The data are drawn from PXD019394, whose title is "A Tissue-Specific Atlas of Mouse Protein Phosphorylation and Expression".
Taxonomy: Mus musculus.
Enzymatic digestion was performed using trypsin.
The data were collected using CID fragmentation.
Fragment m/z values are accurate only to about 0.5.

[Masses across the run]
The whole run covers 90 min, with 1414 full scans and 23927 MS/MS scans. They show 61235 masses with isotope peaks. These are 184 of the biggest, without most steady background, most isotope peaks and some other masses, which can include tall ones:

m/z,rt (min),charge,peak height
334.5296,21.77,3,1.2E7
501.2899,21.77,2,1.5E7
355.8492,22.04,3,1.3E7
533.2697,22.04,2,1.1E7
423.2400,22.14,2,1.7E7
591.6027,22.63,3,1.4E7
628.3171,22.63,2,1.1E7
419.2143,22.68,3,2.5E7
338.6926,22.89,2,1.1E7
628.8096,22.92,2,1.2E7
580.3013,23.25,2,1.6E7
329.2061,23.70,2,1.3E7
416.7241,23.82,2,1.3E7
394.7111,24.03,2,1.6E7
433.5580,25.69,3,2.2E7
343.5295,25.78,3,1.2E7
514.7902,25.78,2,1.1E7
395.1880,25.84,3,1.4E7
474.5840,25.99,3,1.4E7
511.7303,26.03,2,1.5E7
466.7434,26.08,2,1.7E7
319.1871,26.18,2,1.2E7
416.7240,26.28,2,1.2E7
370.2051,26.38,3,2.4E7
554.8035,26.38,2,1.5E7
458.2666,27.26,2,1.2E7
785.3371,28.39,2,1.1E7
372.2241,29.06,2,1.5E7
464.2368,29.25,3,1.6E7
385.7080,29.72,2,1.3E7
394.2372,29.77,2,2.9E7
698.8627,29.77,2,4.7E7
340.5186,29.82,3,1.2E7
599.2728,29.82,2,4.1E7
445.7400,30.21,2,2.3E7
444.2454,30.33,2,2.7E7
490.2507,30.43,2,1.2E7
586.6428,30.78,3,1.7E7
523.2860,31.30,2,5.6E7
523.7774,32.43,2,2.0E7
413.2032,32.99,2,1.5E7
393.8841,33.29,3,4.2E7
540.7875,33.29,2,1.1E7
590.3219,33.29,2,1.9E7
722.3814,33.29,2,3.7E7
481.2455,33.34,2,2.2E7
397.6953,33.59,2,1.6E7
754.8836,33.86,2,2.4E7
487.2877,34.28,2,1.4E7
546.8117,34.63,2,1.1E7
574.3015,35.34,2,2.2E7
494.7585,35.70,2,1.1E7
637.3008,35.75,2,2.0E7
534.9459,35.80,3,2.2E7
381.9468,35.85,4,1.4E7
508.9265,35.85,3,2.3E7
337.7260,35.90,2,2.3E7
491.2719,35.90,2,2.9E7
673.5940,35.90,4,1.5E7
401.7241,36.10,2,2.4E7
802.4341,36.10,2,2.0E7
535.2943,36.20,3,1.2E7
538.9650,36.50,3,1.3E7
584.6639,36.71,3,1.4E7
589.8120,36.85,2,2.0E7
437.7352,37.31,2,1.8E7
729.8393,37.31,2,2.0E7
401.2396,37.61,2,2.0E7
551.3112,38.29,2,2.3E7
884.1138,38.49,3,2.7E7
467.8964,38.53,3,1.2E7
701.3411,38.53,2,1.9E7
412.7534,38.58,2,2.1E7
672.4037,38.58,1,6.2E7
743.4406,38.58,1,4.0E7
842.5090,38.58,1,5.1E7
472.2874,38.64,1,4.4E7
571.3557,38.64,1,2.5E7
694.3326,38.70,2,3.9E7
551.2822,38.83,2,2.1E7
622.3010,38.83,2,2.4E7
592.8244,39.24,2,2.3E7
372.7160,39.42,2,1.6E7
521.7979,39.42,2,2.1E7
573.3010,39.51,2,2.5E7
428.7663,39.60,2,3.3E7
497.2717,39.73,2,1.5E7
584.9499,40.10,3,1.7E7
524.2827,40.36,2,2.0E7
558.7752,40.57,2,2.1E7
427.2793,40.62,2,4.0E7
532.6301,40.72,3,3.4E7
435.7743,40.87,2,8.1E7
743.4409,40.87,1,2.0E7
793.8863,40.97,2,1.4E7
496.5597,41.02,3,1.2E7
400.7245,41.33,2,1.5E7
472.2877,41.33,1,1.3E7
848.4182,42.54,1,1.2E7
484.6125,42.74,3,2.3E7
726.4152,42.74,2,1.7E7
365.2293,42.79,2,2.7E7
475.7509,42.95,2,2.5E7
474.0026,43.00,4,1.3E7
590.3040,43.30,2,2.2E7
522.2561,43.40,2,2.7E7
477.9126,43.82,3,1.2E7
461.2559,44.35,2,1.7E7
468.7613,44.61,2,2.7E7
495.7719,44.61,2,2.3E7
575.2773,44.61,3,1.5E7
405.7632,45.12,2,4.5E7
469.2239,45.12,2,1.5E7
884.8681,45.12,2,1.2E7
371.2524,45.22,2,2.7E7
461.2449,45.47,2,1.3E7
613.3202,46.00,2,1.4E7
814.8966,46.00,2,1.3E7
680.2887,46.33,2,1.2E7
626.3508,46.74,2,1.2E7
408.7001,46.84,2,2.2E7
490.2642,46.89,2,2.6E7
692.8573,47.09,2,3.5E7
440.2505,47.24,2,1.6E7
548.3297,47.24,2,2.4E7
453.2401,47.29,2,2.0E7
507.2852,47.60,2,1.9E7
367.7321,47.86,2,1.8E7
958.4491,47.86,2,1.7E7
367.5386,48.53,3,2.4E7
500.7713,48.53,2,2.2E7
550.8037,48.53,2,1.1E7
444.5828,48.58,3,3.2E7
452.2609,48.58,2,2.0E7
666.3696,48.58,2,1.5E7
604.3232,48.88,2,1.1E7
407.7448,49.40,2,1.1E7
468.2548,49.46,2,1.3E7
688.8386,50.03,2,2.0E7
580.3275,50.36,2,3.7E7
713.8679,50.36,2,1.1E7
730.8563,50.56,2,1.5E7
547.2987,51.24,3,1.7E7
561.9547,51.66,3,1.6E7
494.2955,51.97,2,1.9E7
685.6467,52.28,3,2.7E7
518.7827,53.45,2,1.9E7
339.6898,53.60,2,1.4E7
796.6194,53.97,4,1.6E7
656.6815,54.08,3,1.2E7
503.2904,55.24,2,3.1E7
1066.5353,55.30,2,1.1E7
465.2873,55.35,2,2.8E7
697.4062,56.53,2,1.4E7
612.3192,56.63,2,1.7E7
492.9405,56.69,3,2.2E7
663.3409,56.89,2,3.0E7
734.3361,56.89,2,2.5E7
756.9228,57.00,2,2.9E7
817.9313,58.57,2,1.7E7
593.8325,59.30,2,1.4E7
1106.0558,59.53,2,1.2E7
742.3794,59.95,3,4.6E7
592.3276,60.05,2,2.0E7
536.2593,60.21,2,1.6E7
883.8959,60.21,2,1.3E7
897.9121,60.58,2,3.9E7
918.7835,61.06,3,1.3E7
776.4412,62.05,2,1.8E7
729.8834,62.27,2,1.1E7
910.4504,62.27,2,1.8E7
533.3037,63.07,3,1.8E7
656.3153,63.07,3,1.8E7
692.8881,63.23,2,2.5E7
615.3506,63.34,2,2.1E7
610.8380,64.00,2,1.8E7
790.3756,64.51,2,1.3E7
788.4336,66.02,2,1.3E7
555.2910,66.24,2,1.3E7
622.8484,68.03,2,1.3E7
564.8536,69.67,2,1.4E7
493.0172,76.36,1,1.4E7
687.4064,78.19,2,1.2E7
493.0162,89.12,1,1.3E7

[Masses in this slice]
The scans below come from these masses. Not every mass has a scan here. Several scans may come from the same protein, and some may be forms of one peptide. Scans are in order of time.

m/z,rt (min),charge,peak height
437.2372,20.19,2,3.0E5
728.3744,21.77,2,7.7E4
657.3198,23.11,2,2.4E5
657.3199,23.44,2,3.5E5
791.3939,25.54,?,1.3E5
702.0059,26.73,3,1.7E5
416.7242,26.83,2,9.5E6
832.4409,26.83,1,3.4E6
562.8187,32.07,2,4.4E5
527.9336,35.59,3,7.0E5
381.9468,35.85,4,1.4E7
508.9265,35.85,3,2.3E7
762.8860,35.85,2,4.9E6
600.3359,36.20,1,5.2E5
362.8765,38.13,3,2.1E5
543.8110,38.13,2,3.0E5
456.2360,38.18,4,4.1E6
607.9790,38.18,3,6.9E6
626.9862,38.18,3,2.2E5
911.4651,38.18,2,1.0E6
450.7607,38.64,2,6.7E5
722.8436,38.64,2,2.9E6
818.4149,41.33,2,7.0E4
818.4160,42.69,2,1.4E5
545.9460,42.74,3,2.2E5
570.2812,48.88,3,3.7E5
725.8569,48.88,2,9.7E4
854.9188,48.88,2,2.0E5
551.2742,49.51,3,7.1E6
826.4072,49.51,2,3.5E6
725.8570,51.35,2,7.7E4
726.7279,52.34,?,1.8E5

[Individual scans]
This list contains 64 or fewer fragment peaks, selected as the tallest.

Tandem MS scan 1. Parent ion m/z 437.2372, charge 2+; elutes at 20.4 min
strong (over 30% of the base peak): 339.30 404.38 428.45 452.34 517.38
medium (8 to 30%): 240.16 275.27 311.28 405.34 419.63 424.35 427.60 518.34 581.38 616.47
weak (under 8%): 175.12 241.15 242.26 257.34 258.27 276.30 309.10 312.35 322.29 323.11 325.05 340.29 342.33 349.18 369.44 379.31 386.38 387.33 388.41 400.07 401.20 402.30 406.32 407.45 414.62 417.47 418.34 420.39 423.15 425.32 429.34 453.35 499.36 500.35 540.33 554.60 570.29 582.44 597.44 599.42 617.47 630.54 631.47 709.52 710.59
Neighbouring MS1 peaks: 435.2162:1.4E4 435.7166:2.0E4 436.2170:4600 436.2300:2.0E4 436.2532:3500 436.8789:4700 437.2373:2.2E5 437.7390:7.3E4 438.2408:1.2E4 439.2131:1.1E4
Peptide call: EQVLEQK
Confidence in the match: 0.95
Other contenders: none close
Source protein: Microtubule-associated protein 1A (Map1a, Q9QYR6)
Fragment annotation:
b2-H2O 240.16
y2 275.27
b3-H2O 339.30
y3-H2O 386.38
y3 404.38
y3 iso1 405.34
parent-H2O^2 428.45
b4-H2O 452.34
y4-H2O 499.36
y4-NH3 500.35
y4 517.38
y4 iso1 518.34
b5-H2O 581.38
y5 616.47
y5 iso1 617.47

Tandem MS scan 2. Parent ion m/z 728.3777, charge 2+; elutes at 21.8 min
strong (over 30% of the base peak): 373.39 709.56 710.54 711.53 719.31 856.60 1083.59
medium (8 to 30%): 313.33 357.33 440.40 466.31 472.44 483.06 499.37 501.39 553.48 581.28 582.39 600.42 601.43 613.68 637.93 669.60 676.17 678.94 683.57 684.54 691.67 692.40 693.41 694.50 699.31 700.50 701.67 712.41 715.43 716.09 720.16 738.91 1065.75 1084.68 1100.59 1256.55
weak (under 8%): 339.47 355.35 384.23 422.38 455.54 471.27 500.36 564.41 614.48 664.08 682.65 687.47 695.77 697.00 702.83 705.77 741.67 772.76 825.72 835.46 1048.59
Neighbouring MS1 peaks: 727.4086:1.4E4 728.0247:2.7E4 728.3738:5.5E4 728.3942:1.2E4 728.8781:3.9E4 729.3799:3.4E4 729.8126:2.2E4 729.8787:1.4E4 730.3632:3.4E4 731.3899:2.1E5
Peptide call: AKGVEQQDGAVPEK
Confidence in the match: 0.99
Other contenders: none close
Source protein: Microtubule-associated protein 1A (Map1a, Q9QYR6)
Fragment annotation:
b4-NH3 339.47
y3-H2O 355.35
y3 373.39
y8^2 422.38
y4 472.44
y6 600.42
y6 iso1 601.43
y7 715.43
parent-H2O^2 719.31
b7 741.67
b8 856.60
b11-H2O 1065.75
b11 1083.59
b11 iso1 1084.68
y10 1100.59
y12 1256.55

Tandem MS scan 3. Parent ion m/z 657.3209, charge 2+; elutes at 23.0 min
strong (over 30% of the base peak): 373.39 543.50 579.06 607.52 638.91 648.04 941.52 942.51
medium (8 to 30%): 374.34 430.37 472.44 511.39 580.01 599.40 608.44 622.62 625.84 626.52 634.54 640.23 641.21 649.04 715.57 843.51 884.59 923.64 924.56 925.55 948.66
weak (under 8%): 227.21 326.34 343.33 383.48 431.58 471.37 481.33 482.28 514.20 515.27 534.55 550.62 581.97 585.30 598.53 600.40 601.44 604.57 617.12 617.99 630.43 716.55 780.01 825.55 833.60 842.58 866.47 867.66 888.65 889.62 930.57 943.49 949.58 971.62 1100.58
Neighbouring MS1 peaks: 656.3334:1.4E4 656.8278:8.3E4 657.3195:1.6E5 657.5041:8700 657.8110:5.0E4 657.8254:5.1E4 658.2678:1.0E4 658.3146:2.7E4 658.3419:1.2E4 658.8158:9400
Relative to scan 2, the neutral mass is about 142.11 Da lighter. The peaks in common include scan 2's y3, y4, y7 and y10. Moved by the same mass: scan 2's b7 to 599.40 (b5 here), b11 to 941.52 (b9 here).
Peptide call: [Carbamidomethyl]-GVEQQDGAVPEK
Confidence in the match: 0.60
Other contenders: GVE[Carbamidomethyl]QQDGAVPEK, probability 0.10; other, probability 0.30
Same sequence; the site is what is uncertain.
Source protein: Microtubule-associated protein 1A (Map1a, Q9QYR6), if the peptide is right
Fragment annotation (best match):
b3 343.33
y3 373.39
y3 iso1 374.34
b4 471.37
y4 472.44
y5 543.50
b5 599.40
parent-H2O^2 648.04
y7 715.57
y7 iso1 716.55
b8 842.58
y8 843.51
b9-H2O 923.64
b9-NH3 924.56
b9-NH3 iso1 925.55
b9 941.52
b9 iso1 942.51
y9 971.62
y10 1100.58

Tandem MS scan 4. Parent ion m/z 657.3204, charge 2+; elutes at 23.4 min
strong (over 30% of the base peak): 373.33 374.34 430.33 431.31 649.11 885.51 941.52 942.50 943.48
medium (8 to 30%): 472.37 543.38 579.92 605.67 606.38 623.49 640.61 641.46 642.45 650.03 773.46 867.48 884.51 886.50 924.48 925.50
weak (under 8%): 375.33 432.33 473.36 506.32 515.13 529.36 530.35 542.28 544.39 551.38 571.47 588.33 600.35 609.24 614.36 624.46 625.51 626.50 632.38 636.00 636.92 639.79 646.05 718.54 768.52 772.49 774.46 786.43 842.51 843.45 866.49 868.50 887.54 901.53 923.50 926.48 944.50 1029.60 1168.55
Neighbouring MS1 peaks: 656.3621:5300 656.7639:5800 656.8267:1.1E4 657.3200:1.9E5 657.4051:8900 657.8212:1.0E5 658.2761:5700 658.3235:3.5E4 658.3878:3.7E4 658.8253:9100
Against scan 2, this peptide measures about 142.11 Da lighter. Shared peaks include that scan's y3, y4 and y6. Shifted by that mass: scan 2's b11 to 941.52 (b9 here).
Peptide call: GVEQQD[Carbamidomethyl]GAVPEK
Confidence in the match: 0.80
Other contenders: [Carbamidomethyl]-GVEQQDGAVPEK, probability 0.05; other, probability 0.15
Same sequence; the site is what is uncertain.
Source protein: Microtubule-associated protein 1A (Map1a, Q9QYR6)
Fragment annotation (best match):
y3 373.33
y4 472.37
b5 542.28
y5 543.38
y6 600.35
y7 772.49
b8 842.51
b9-H2O 923.50
b9-NH3 924.48
b9 941.52

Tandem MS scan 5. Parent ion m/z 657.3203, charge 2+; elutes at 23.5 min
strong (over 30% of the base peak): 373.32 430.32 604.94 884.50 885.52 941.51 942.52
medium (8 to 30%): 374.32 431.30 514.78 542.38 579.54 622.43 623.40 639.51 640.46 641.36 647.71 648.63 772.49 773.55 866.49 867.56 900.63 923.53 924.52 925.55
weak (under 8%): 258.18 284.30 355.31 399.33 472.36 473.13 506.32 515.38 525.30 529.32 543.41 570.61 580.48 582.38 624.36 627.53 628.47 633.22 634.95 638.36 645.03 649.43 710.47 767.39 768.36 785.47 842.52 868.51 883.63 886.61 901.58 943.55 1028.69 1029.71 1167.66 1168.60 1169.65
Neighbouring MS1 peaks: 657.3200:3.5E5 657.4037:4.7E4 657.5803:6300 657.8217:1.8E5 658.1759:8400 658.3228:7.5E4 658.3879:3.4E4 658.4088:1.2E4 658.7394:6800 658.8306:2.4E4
Peptide call: GVEQQDGAVPE[Carbamidomethyl]K
Confidence in the match: 0.40
Other contenders: GVEQQD[Carbamidomethyl]GAVPEK, probability 0.20; other, probability 0.40
Same sequence; the site is what is uncertain.
Source protein: Microtubule-associated protein 1A (Map1a, Q9QYR6), if the peptide is right
Fragment annotation (best match):
a3 258.18
y3 430.32
y3 iso1 431.30
y9^2 514.78
b5-NH3 525.30
y4 529.32
b5 542.38
y10^2 579.54
y5-H2O 582.38
y6-NH3 640.46
parent-H2O^2 648.63
b8-H2O 767.39
y7 772.49
y7 iso1 773.55
b8 785.47
b9-H2O 866.49
b9 884.50
b9 iso1 885.52
y8 900.63
y8 iso1 901.58
y9 1028.69
b11 1167.66
b11 iso1 1168.60

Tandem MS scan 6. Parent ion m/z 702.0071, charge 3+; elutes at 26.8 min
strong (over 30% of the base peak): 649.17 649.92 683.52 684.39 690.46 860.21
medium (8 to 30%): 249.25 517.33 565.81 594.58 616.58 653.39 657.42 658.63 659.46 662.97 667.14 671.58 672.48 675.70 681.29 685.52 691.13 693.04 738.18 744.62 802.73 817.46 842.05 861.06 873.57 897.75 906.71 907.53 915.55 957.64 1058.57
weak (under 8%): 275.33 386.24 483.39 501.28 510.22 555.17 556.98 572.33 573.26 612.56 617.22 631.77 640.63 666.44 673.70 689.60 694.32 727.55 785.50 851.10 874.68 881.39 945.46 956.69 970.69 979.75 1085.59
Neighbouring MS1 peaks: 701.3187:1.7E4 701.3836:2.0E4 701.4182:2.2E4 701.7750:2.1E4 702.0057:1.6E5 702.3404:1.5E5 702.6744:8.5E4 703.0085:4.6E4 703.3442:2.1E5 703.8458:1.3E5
Peptide call: EQKDEASE[Carbamidomethyl]EKEQVLEQK
Confidence in the match: 0.30
Other contenders: EQKDEASEEK[Carbamidomethyl]EQVLEQK, probability 0.15; EQKDEASEE[Carbamidomethyl]KEQVLEQK, probability 0.15; EQKDEASEEKE[Carbamidomethyl]QVLEQK, probability 0.10; other, probability 0.30
Same sequence; the site is what is uncertain.
Source protein: Microtubule-associated protein 1A (Map1a, Q9QYR6), if the peptide is right
Fragment annotation (best match):
y2 275.33
y4 517.33
y9^2 565.81
b11^2 681.29
b6-NH3 684.39
b6-NH3 iso1 685.52
y12^2 738.18
y6 or b12^2 744.62
b13-H2O^2 785.50
y13^2 802.73
b14-H2O^2 842.05
y14^2 860.21
y7 873.57
y7 iso1 874.68

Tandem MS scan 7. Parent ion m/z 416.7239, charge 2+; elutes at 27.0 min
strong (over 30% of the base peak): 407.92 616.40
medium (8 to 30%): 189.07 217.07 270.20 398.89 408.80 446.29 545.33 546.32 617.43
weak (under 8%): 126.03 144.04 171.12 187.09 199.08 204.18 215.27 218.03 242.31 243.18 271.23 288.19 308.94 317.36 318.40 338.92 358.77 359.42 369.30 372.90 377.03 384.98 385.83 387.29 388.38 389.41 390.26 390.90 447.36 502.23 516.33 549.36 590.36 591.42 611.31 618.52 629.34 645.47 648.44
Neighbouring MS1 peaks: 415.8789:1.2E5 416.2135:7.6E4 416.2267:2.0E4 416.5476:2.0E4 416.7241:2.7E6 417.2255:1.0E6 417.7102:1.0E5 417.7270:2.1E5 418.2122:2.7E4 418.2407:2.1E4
Peptide call: DTAVELGK
Confidence in the match: 0.99
Other contenders: none close
Source protein: Microtubule-associated protein 1A (Map1a, Q9QYR6)
Fragment annotation:
a2 189.07
b2-H2O 199.08
y2 204.18
b2 217.07
b3-H2O 270.20
b3 288.19
y3 317.36
b4-H2O 369.30
b4 387.29
parent-H2O^2 407.92
y4 446.29
y4 iso1 447.36
b5 516.33
y5 545.33
y5 iso1 546.32
y6 616.40
y6 iso1 617.43
b6 629.34

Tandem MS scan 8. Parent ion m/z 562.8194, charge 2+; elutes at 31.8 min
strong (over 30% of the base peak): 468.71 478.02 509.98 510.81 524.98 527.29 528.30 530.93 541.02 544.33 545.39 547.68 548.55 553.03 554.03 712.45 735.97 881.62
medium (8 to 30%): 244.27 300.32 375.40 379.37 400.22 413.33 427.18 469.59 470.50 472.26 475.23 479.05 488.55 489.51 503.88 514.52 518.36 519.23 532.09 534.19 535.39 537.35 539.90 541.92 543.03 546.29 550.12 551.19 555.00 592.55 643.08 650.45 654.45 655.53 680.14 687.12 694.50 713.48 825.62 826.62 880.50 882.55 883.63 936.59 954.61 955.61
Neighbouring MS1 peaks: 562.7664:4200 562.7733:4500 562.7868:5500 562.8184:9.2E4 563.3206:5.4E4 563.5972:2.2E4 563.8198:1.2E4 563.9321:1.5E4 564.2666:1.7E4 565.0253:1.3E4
Peptide call: AVELGKGPEPK
Confidence in the match: 0.99
Other contenders: none close
Source protein: Microtubule-associated protein 1A (Map1a, Q9QYR6)
Fragment annotation:
y2 244.27
b3 300.32
b4 413.33
y9^2 478.02
y5 527.29
parent-H2O^2 554.03
y7-H2O 694.50
y7 712.45
y7 iso1 713.48
y8 825.62
y8 iso1 826.62
b9 881.62
b9 iso1 882.55
y9-H2O 936.59
y9 954.61
y9 iso1 955.61

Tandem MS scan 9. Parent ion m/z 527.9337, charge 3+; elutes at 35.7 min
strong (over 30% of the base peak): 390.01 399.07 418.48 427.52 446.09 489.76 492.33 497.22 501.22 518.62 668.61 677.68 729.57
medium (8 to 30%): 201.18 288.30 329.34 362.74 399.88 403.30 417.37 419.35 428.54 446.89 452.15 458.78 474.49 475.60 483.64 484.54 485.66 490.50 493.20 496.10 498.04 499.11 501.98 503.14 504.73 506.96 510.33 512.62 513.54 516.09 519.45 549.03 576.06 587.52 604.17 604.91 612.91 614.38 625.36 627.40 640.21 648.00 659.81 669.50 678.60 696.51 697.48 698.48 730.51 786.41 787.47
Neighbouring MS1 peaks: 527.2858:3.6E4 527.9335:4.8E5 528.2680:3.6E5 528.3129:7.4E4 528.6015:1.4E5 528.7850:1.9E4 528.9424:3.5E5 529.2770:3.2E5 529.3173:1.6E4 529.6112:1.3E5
Peptide call: DLEQKDEHLE[Carbamidomethyl]LR
Confidence in the match: 0.55
Other contenders: DLEQKDEH[Carbamidomethyl]LELR, probability 0.15; other, probability 0.30
Same sequence; the site is what is uncertain.
Source protein: Microtubule-associated protein 1A (Map1a, Q9QYR6), if the peptide is right
Fragment annotation (best match):
a2 201.18
y2 288.30
y6^2 427.52
y8^2 549.03
y4 587.52
y9^2 612.91
b5 614.38
b10^2 648.00
y10^2 677.68

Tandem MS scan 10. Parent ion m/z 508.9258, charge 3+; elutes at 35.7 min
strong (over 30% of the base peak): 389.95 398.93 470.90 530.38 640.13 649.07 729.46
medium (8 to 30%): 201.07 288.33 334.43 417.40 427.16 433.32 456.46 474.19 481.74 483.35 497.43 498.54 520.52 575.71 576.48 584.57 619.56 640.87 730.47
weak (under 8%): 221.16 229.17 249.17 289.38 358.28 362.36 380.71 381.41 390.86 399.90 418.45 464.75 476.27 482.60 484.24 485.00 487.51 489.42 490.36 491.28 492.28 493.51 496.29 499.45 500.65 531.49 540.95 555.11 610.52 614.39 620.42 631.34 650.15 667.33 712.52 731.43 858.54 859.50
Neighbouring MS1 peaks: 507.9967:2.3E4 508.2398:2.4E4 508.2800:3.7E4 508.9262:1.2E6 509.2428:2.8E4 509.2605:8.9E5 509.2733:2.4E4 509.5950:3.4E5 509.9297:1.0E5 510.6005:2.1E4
Peptide call: DLEQKDEHLELR
Confidence in the match: 0.99
Other contenders: none close
Source protein: Microtubule-associated protein 1A (Map1a, Q9QYR6)
Fragment annotation:
a2 201.07
b2 229.17
y2 288.33
y5^2 334.43
b3 358.28
y9^3 or y6-H2O^2 389.95
y6^2 398.93
y3 417.40
y3 iso1 418.45
y10^3 433.32
y7^2 456.46
y11^3 470.90
b8^2 498.54
y8^2 520.52
y4 530.38
y4 iso1 531.49
b9^2 555.11
y9^2 584.57
b5 614.39
b10^2 619.56
y10-H2O^2 640.13
y10^2 649.07
b6 729.46
b6 iso1 730.47
b7 858.54

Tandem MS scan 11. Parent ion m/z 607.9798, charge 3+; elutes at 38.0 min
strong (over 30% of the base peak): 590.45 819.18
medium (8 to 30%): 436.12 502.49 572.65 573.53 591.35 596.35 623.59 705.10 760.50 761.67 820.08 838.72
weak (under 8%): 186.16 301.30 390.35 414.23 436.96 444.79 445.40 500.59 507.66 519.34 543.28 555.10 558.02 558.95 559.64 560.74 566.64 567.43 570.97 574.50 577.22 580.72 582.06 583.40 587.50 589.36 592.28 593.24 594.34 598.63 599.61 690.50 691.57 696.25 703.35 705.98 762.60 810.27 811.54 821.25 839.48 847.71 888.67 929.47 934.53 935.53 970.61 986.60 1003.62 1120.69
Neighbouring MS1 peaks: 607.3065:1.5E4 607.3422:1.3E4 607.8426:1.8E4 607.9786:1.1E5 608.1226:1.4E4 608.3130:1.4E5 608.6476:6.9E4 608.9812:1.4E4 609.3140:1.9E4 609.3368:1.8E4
Peptide call: GKDLYLEDQGLAEKDK
Confidence in the match: 0.99
Other contenders: none close
Source protein: Microtubule-associated protein 1A (Map1a, Q9QYR6)
Fragment annotation:
b2 186.16
b3 301.30
y3 390.35
b4 414.23
y8-H2O^2 or y8-NH3^2 436.12
y8^2 444.79
y9^2 502.49
y4 519.34
y5-NH3 573.53
y5-NH3 iso1 574.50
b5 577.22
y5 590.45
y5 iso1 591.35
y11^2 623.59
b6 690.50
b6 iso1 691.57
y6 703.35
y12^2 705.10
y7 760.50
y13^2 761.67
y14^2 819.18
b15^2 838.72
y8 888.67
b8 934.53
b8 iso1 935.53
y9 1003.62

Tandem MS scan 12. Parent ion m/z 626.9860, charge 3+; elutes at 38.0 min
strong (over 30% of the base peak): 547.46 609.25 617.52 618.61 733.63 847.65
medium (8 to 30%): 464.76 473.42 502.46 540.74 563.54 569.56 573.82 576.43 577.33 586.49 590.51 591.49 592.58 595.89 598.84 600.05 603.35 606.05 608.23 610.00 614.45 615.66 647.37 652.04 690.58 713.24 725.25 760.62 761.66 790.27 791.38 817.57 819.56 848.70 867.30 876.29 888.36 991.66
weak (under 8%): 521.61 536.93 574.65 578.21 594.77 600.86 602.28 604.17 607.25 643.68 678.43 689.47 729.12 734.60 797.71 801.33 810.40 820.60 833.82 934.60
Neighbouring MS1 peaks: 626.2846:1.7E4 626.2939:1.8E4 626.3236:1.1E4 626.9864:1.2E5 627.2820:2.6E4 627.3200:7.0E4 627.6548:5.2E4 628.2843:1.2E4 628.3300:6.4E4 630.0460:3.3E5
Peptide call: GKDLYLEDQGLAEKD[Carbamidomethyl]K
Confidence in the match: 0.30
Other contenders: GKDLYLEDQGLAE[Carbamidomethyl]KDK, probability 0.25; GKDLYLEDQGLAEK[Carbamidomethyl]DK, probability 0.15; other, probability 0.30
Same sequence; the site is what is uncertain.
Source protein: Microtubule-associated protein 1A (Map1a, Q9QYR6), if the peptide is right
Fragment annotation (best match):
y8^2 473.42
y4 576.43
b5 577.33
b5 iso1 578.21
y5 647.37
y11^2 652.04
b6 690.58
y12^2 733.63
y6 760.62
y13^2 790.27
y7 817.57
b7 819.56
y14^2 847.65
b8 934.60

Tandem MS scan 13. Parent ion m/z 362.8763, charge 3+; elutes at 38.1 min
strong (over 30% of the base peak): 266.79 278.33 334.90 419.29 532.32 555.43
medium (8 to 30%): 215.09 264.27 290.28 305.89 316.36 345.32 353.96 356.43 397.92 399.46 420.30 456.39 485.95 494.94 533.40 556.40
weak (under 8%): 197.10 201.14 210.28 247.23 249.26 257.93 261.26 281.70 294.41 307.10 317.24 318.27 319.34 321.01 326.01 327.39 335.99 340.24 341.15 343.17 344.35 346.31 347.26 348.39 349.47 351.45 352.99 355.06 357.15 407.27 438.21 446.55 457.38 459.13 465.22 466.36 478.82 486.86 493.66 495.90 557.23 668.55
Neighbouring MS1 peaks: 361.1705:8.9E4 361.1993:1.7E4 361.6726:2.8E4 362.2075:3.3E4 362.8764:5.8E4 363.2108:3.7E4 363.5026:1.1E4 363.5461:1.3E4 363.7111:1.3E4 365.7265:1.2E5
Peptide call: DKVLVLEDR
Confidence in the match: 0.98
Other contenders: none close
Source protein: Microtubule-associated protein 1A (Map1a, Q9QYR6)
Fragment annotation:
y4^2 266.79
b5^2 278.33
y2 290.28
y5^2 316.36
b6^2 334.90
b7^2 399.46
y3 419.29
y3 iso1 420.30
b4 456.39
b4 iso1 457.38
y4 532.32
y4 iso1 533.40
b5 555.43
b5 iso1 556.40
b6 668.55

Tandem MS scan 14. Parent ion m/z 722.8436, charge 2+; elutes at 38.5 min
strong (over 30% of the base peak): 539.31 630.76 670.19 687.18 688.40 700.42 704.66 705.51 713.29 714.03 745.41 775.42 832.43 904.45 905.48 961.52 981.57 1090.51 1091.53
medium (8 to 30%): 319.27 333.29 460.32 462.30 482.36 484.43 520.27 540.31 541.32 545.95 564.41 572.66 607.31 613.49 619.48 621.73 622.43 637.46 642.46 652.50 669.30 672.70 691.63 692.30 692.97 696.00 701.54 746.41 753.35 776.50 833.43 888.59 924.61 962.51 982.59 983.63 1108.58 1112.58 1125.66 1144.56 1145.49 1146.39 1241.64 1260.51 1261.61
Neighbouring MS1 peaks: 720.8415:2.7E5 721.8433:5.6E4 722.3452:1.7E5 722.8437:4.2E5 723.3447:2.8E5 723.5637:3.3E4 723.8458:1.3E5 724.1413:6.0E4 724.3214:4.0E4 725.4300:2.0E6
Peptide call: ALGLEESPE[Carbamidomethyl]EEGK
Confidence in the match: 0.40
Other contenders: ALGLE[Carbamidomethyl]ESPEEEGK, probability 0.20; ALGLEE[Carbamidomethyl]SPEEEGK, probability 0.10; other, probability 0.30
Same sequence; the site is what is uncertain.
Source protein: Microtubule-associated protein 1A (Map1a, Q9QYR6), if the peptide is right
Fragment annotation (best match):
y3 333.29
y4 462.30
b5 484.43
y9^2 545.95
b6 613.49
y11^2 630.76
b7 700.42
b7 iso1 701.54
parent-H2O^2 714.03
y6 745.41
y6 iso1 746.41
y7 832.43
y7 iso1 833.43
y8 961.52
y8 iso1 962.51
y9 1090.51
y9 iso1 1091.53
b10 1112.58
b11 1241.64
y11 1260.51
y11 iso1 1261.61

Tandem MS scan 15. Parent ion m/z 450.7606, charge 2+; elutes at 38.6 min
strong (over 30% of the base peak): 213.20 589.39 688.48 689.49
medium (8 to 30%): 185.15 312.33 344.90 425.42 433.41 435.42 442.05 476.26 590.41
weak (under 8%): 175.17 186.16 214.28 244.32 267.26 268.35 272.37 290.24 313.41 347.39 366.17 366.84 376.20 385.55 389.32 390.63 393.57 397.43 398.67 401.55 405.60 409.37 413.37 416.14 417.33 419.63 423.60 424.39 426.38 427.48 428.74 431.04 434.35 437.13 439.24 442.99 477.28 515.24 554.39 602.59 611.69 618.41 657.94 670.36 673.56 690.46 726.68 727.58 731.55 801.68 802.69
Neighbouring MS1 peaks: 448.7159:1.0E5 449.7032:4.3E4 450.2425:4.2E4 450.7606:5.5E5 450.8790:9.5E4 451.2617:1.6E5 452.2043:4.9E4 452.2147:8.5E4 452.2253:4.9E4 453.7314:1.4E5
Peptide call: VLVLED[Carbamidomethyl]R
Confidence in the match: 0.40
Other contenders: VLVLE[Carbamidomethyl]DR, probability 0.35; other, probability 0.25
Same sequence; the site is what is uncertain.
Source protein: Microtubule-associated protein 1A (Map1a, Q9QYR6), if the peptide is right
Fragment annotation (best match):
a2 185.15
b2 213.20
b3 312.33
y5^2 344.90
y2 347.39
a4 397.43
b4 425.42
b4 iso1 426.38
parent-H2O^2 442.05
y3 476.26
y3 iso1 477.28
y4 589.39
y4 iso1 590.41
y5 688.48
y5 iso1 689.49

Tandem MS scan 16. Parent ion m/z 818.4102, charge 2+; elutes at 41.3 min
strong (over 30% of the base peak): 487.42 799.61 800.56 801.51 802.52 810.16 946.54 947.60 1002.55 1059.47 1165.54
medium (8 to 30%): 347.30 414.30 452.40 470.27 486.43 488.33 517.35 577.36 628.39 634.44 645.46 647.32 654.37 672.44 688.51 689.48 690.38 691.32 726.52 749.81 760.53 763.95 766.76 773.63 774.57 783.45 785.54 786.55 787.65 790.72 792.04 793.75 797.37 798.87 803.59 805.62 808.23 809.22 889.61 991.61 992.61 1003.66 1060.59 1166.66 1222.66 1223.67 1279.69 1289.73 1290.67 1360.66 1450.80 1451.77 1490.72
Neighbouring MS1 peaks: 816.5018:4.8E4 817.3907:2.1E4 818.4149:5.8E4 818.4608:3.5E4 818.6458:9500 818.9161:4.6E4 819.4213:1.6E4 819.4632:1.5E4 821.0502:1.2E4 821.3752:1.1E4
Against scan 11, the neutral mass is about 186.11 Da lighter. Shared peaks include scan 11's b4, b5 and b6. Moved by the same mass: scan 11's y6 to 517.35 (y5 here).
Peptide call: GKDLYLE[Carbamidomethyl]DQGLAEK
Confidence in the match: 0.60
Other contenders: GKDLYLED[Carbamidomethyl]QGLAEK, probability 0.15; other, probability 0.25
Same sequence; the site is what is uncertain.
Source protein: Microtubule-associated protein 1A (Map1a, Q9QYR6), if the peptide is right
Fragment annotation (best match):
y3 347.30
b4 414.30
y5 517.35
b5 577.36
y6-NH3 628.39
y6 645.46
b6-H2O 672.44
b6 690.38
y7 760.53
y8 946.54
y8 iso1 947.60
b8 991.61
y9 1059.47
y9 iso1 1060.59
y10 1222.66
y10 iso1 1223.67
b11 1289.73
b11 iso1 1290.67
b12 1360.66
y12 1450.80
y12 iso1 1451.77

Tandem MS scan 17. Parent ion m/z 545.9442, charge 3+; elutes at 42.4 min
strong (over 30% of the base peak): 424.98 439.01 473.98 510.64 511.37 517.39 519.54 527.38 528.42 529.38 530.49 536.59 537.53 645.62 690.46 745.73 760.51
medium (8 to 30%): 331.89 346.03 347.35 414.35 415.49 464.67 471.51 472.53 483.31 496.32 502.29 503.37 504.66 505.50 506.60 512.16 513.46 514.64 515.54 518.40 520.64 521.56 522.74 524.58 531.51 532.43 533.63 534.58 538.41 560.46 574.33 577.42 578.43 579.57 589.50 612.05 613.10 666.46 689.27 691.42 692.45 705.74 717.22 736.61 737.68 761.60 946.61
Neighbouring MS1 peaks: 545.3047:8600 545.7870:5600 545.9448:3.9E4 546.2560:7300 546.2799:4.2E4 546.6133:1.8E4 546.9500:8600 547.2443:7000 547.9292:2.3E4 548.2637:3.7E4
Against scan 11, this peptide measures about 186.11 Da lighter. Recurring here: that scan's b4, b5 and b6. Moved by the same mass, divided by the ion's charge: scan 11's b15^2 to 745.73 (b13^2 here), y6 to 517.39 (y5 here), y11^2 to 530.49 (y9^2 here), y12^2 to 612.05 (y10^2 here).
Peptide call: GKDLYLE[Carbamidomethyl]DQGLAEK
Confidence in the match: 0.85
Other contenders: GKDLYLED[Carbamidomethyl]QGLAEK, probability 0.05
Same sequence; the site is what is uncertain.
Source protein: Microtubule-associated protein 1A (Map1a, Q9QYR6)
Fragment annotation (best match):
b6^2 346.03
y3 347.35
b4 414.35
b7^2 439.01
y8^2 473.98
b8^2 496.32
y5 517.39
y5 iso1 518.40
y13^3 527.38
y9^2 530.49
b9^2 or b5-NH3 560.46
b5 577.42
b5 iso1 578.43
y10^2 612.05
b11^2 645.62
b6 690.46
b13^2 745.73
y7 760.51
y7 iso1 761.60
y8 946.61

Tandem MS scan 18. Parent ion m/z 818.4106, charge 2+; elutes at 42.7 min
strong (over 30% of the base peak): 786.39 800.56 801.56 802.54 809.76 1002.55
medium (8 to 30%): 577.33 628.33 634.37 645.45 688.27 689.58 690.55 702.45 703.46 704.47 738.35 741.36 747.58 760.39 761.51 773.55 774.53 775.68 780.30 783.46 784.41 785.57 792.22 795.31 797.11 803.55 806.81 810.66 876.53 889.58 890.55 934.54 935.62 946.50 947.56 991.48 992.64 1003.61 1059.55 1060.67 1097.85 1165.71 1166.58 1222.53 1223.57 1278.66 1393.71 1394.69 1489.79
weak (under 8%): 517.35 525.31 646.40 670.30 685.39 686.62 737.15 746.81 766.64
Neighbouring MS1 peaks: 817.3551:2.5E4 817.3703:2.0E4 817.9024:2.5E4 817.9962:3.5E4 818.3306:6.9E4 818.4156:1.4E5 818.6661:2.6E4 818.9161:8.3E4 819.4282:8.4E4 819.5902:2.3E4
Peptide call: [Carbamidomethyl]-GKDLYLEDQGLAEK
Confidence in the match: 0.60
Other contenders: GK[Carbamidomethyl]DLYLEDQGLAEK, probability 0.15; GKD[Carbamidomethyl]LYLEDQGLAEK, probability 0.05; other, probability 0.20
Same sequence; the site is what is uncertain.
Source protein: Microtubule-associated protein 1A (Map1a, Q9QYR6)
Fragment annotation (best match):
y5 517.35
y6-NH3 628.33
b5 634.37
y6 645.45
y6 iso1 646.40
b6 747.58
y7 760.39
parent-H2O^2 809.76
b7 876.53
y8 889.58
y8 iso1 890.55
b8 991.48
b8 iso1 992.64
y9 1002.55
y9 iso1 1003.61
y10 1165.71
y10 iso1 1166.58
y11 1278.66
y12 1393.71
b13 1489.79

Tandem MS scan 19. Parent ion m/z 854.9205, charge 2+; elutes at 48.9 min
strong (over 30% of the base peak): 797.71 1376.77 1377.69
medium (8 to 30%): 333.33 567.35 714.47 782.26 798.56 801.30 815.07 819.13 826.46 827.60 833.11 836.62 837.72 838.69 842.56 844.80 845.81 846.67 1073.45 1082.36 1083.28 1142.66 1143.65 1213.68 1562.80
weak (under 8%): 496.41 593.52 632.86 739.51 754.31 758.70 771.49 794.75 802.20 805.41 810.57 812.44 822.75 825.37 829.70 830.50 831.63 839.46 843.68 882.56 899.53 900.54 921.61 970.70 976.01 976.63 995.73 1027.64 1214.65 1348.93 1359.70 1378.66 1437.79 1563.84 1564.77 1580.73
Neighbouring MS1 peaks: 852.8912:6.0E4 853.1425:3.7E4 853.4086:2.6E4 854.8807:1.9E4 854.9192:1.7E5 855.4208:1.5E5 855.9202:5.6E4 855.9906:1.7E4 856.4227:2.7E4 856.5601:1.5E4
Peptide call: DRD[Carbamidomethyl]ITLQQDAYWK
Confidence in the match: 0.35
Other contenders: DRDITLQQD[Carbamidomethyl]AYWK, probability 0.25; other, probability 0.40
Same sequence; the site is what is uncertain.
Source protein: Microtubule-associated protein 1A (Map1a, Q9QYR6), if the peptide is right
Fragment annotation (best match):
y2 333.33
y3 496.41
y4 567.35
b6 771.49
y12^2 797.71
y6 810.57
parent-H2O^2 845.81
b7-NH3 882.56
b7 899.53
b7 iso1 900.54
b8 1027.64
b9 1142.66
b9 iso1 1143.65
b10 1213.68
b10 iso1 1214.65
b11-NH3 1359.70
b11 1376.77
b11 iso1 1377.69
y11 1437.79
b12 1562.80
b12 iso1 1563.84

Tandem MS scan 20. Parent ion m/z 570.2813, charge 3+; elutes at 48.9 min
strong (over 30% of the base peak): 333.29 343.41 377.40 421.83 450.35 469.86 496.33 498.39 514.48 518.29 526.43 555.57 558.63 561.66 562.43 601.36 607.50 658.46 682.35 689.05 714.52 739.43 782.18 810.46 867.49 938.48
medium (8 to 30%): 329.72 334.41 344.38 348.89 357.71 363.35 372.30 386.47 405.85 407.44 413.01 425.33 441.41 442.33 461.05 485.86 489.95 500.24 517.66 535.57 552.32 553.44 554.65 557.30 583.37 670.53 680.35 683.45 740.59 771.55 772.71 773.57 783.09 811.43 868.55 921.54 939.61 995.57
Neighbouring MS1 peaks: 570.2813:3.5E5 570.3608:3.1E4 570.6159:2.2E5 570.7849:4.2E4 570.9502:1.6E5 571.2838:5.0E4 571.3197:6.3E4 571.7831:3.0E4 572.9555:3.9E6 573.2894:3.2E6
Peptide call: DRD[Carbamidomethyl]ITLQQDAYWK
Confidence in the match: 0.25
Other contenders: D[Carbamidomethyl]RDITLQQDAYWK, probability 0.25; [Carbamidomethyl]-DRDITLQQDAYWK, probability 0.15; other, probability 0.35
Same sequence; the site is what is uncertain.
Source protein: Microtubule-associated protein 1A (Map1a, Q9QYR6), if the peptide is right
Fragment annotation (best match):
b5^2 329.72
y2 333.29
b6^2 386.47
y6^2 405.85
b7-H2O^2 441.41
b7^2 450.35
y7^2 469.86
y3 496.33
b8^2 514.48
y8^2 526.43
b4 557.30
b10^2 607.50
b5 658.46
y5 682.35
y5 iso1 683.45
b11^2 689.05
b6 771.55
b12^2 782.18
y6 810.46
y6 iso1 811.43
y7 938.48
y7 iso1 939.61

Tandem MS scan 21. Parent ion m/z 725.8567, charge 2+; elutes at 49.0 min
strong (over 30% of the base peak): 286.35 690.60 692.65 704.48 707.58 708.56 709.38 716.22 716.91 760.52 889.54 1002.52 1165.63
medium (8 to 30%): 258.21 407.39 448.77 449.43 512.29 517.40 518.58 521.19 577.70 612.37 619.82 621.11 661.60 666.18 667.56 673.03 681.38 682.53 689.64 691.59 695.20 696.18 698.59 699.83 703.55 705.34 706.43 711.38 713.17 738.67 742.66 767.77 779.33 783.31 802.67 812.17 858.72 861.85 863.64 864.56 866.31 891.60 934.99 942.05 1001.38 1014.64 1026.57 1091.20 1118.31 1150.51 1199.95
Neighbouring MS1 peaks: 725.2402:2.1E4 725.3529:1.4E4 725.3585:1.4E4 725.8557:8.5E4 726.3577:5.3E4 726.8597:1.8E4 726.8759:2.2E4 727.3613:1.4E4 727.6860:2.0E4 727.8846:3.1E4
Peptide call: D[Carbamidomethyl]LYLEDQGLAEK
Confidence in the match: 0.30
Other contenders: other, probability 0.70
Source protein: Microtubule-associated protein 1A (Map1a, Q9QYR6), if the peptide is right
Fragment annotation:
a2 or y2-H2O 258.21
b2 286.35
b3 449.43
y5 517.40
parent-H2O^2 716.91
y7 760.52
y8 889.54
y9 1002.52
y10 1165.63

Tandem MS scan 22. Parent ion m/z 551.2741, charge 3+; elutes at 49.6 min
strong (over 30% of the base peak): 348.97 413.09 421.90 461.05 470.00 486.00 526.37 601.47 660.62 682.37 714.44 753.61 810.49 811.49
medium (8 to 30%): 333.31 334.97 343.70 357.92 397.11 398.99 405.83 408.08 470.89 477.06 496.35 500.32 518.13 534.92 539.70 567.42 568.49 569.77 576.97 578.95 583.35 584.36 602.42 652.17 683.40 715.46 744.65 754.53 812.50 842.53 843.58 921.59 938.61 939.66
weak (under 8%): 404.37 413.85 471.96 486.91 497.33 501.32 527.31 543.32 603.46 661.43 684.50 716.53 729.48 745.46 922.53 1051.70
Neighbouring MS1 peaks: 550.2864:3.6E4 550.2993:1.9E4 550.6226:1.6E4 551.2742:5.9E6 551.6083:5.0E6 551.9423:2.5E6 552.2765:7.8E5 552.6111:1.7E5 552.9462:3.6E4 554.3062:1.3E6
Peptide call: DRDITLQQDAYWK
Confidence in the match: 0.99
Other contenders: none close
Source protein: Microtubule-associated protein 1A (Map1a, Q9QYR6)
Fragment annotation:
y2 333.31
b6-H2O^2 348.97
b6^2 357.92
y6^2 405.83
b7^2 421.90
y7^2 470.00
b8-H2O^2 477.06
b8^2 486.00
y3 496.35
y3 iso1 497.33
b4 500.32
b4 iso1 501.32
y8^2 526.37
b9^2 543.32
y4 567.42
y9^2 576.97
b10^2 578.95
b5-H2O 583.35
b5 601.47
b5 iso1 602.42
b11^2 660.62
y5 682.37
y5 iso1 683.40
b6 714.44
b6 iso1 715.46
b12-H2O^2 744.65
b12^2 753.61
y6 810.49
y6 iso1 811.49
b7 842.53
b7 iso1 843.58
y7 938.61
y7 iso1 939.66
y8 1051.70

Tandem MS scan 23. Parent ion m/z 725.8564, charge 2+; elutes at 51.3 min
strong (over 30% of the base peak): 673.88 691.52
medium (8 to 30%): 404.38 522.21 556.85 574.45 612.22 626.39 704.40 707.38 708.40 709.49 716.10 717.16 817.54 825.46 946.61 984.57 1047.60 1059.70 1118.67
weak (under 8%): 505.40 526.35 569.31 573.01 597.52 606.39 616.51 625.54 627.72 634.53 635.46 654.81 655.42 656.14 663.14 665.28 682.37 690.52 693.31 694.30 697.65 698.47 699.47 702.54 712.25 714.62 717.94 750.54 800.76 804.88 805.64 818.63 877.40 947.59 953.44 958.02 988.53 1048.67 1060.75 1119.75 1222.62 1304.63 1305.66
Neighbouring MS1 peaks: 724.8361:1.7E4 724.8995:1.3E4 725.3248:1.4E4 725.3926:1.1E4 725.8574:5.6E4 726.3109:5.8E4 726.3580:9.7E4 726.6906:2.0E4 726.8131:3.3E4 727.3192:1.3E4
Against scan 17, this peptide measures about 185.11 Da lighter. The peaks in common include that scan's y8 and y10^2. Moved by the same mass: scan 17's b6 to 505.40 (b4 here).
Peptide call: DLYLEDQGLAE[Carbamidomethyl]K
Confidence in the match: 0.85
Other contenders: other, probability 0.15
Source protein: Microtubule-associated protein 1A (Map1a, Q9QYR6)
Fragment annotation:
y3 404.38
b4 505.40
y5 574.45
a5 606.39
y10^2 612.22
b5-H2O 616.51
b5 634.53
y6 702.54
y7 817.54
y7 iso1 818.63
b7 877.40
y8 946.61
y8 iso1 947.59
b9 1047.60
b9 iso1 1048.67
y9 1059.70
y9 iso1 1060.75
b10 1118.67
b10 iso1 1119.75
b11 1304.63
b11 iso1 1305.66

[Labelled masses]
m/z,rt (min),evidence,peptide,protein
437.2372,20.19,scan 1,EQVLEQK,Map1a
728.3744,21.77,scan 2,AKGVEQQDGAVPEK,Map1a
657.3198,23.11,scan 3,[Carbamidomethyl]-GVEQQDGAVPEK (uncertain),"Map1a, if the peptide is right"
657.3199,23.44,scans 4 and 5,GVEQQD[Carbamidomethyl]GAVPEK (site uncertain),Map1a
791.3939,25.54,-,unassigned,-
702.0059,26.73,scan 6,EQKDEASE[Carbamidomethyl]EKEQVLEQK (only a guess),"Map1a, if the peptide is right"
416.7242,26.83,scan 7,DTAVELGK,Map1a
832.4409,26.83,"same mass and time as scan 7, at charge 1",DTAVELGK,Map1a
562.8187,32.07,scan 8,AVELGKGPEPK,Map1a
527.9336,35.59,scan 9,DLEQKDEHLE[Carbamidomethyl]LR (uncertain),"Map1a, if the peptide is right"
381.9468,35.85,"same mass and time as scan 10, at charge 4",DLEQKDEHLELR,Map1a
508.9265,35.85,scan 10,DLEQKDEHLELR,Map1a
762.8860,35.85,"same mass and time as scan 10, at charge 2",DLEQKDEHLELR,Map1a
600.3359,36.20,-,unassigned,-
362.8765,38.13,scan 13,DKVLVLEDR,Map1a
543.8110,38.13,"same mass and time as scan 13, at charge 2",DKVLVLEDR,Map1a
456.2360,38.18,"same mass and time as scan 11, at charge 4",GKDLYLEDQGLAEKDK,Map1a
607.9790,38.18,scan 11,GKDLYLEDQGLAEKDK,Map1a
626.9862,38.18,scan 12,GKDLYLEDQGLAEKD[Carbamidomethyl]K (only a guess),"Map1a, if the peptide is right"
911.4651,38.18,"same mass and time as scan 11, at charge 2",GKDLYLEDQGLAEKDK,Map1a
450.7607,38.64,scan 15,VLVLED[Carbamidomethyl]R (only a guess),"Map1a, if the peptide is right"
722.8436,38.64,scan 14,ALGLEESPE[Carbamidomethyl]EEGK (only a guess),"Map1a, if the peptide is right"
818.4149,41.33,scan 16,GKDLYLE[Carbamidomethyl]DQGLAEK (uncertain),"Map1a, if the peptide is right"
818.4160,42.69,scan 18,[Carbamidomethyl]-GKDLYLEDQGLAEK (site uncertain),Map1a
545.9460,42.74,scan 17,GKDLYLE[Carbamidomethyl]DQGLAEK (site uncertain),Map1a
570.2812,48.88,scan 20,DRD[Carbamidomethyl]ITLQQDAYWK (only a guess),"Map1a, if the peptide is right"
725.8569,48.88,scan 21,D[Carbamidomethyl]LYLEDQGLAEK (only a guess),"Map1a, if the peptide is right"
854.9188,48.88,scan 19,DRD[Carbamidomethyl]ITLQQDAYWK (only a guess),"Map1a, if the peptide is right"
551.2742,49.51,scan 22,DRDITLQQDAYWK,Map1a
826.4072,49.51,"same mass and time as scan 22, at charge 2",DRDITLQQDAYWK,Map1a
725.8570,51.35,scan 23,DLYLEDQGLAE[Carbamidomethyl]K,Map1a
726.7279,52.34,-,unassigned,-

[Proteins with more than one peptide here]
- Scans 1, 2, 4, 7, 8, 10, 11, 13, 17, 18, 22 and 23: 11 peptides of Microtubule-associated protein 1A (Map1a, Q9QYR6). These scans cover residues 1404-1432, 1458-1469, 1477-1485, 1520-1526, 1584-1597 and 1658-1670 of its 2776 residues. Scans 3, 5, 6, 9, 12, 14, 15, 16, 19, 20 and 21 may belong here too.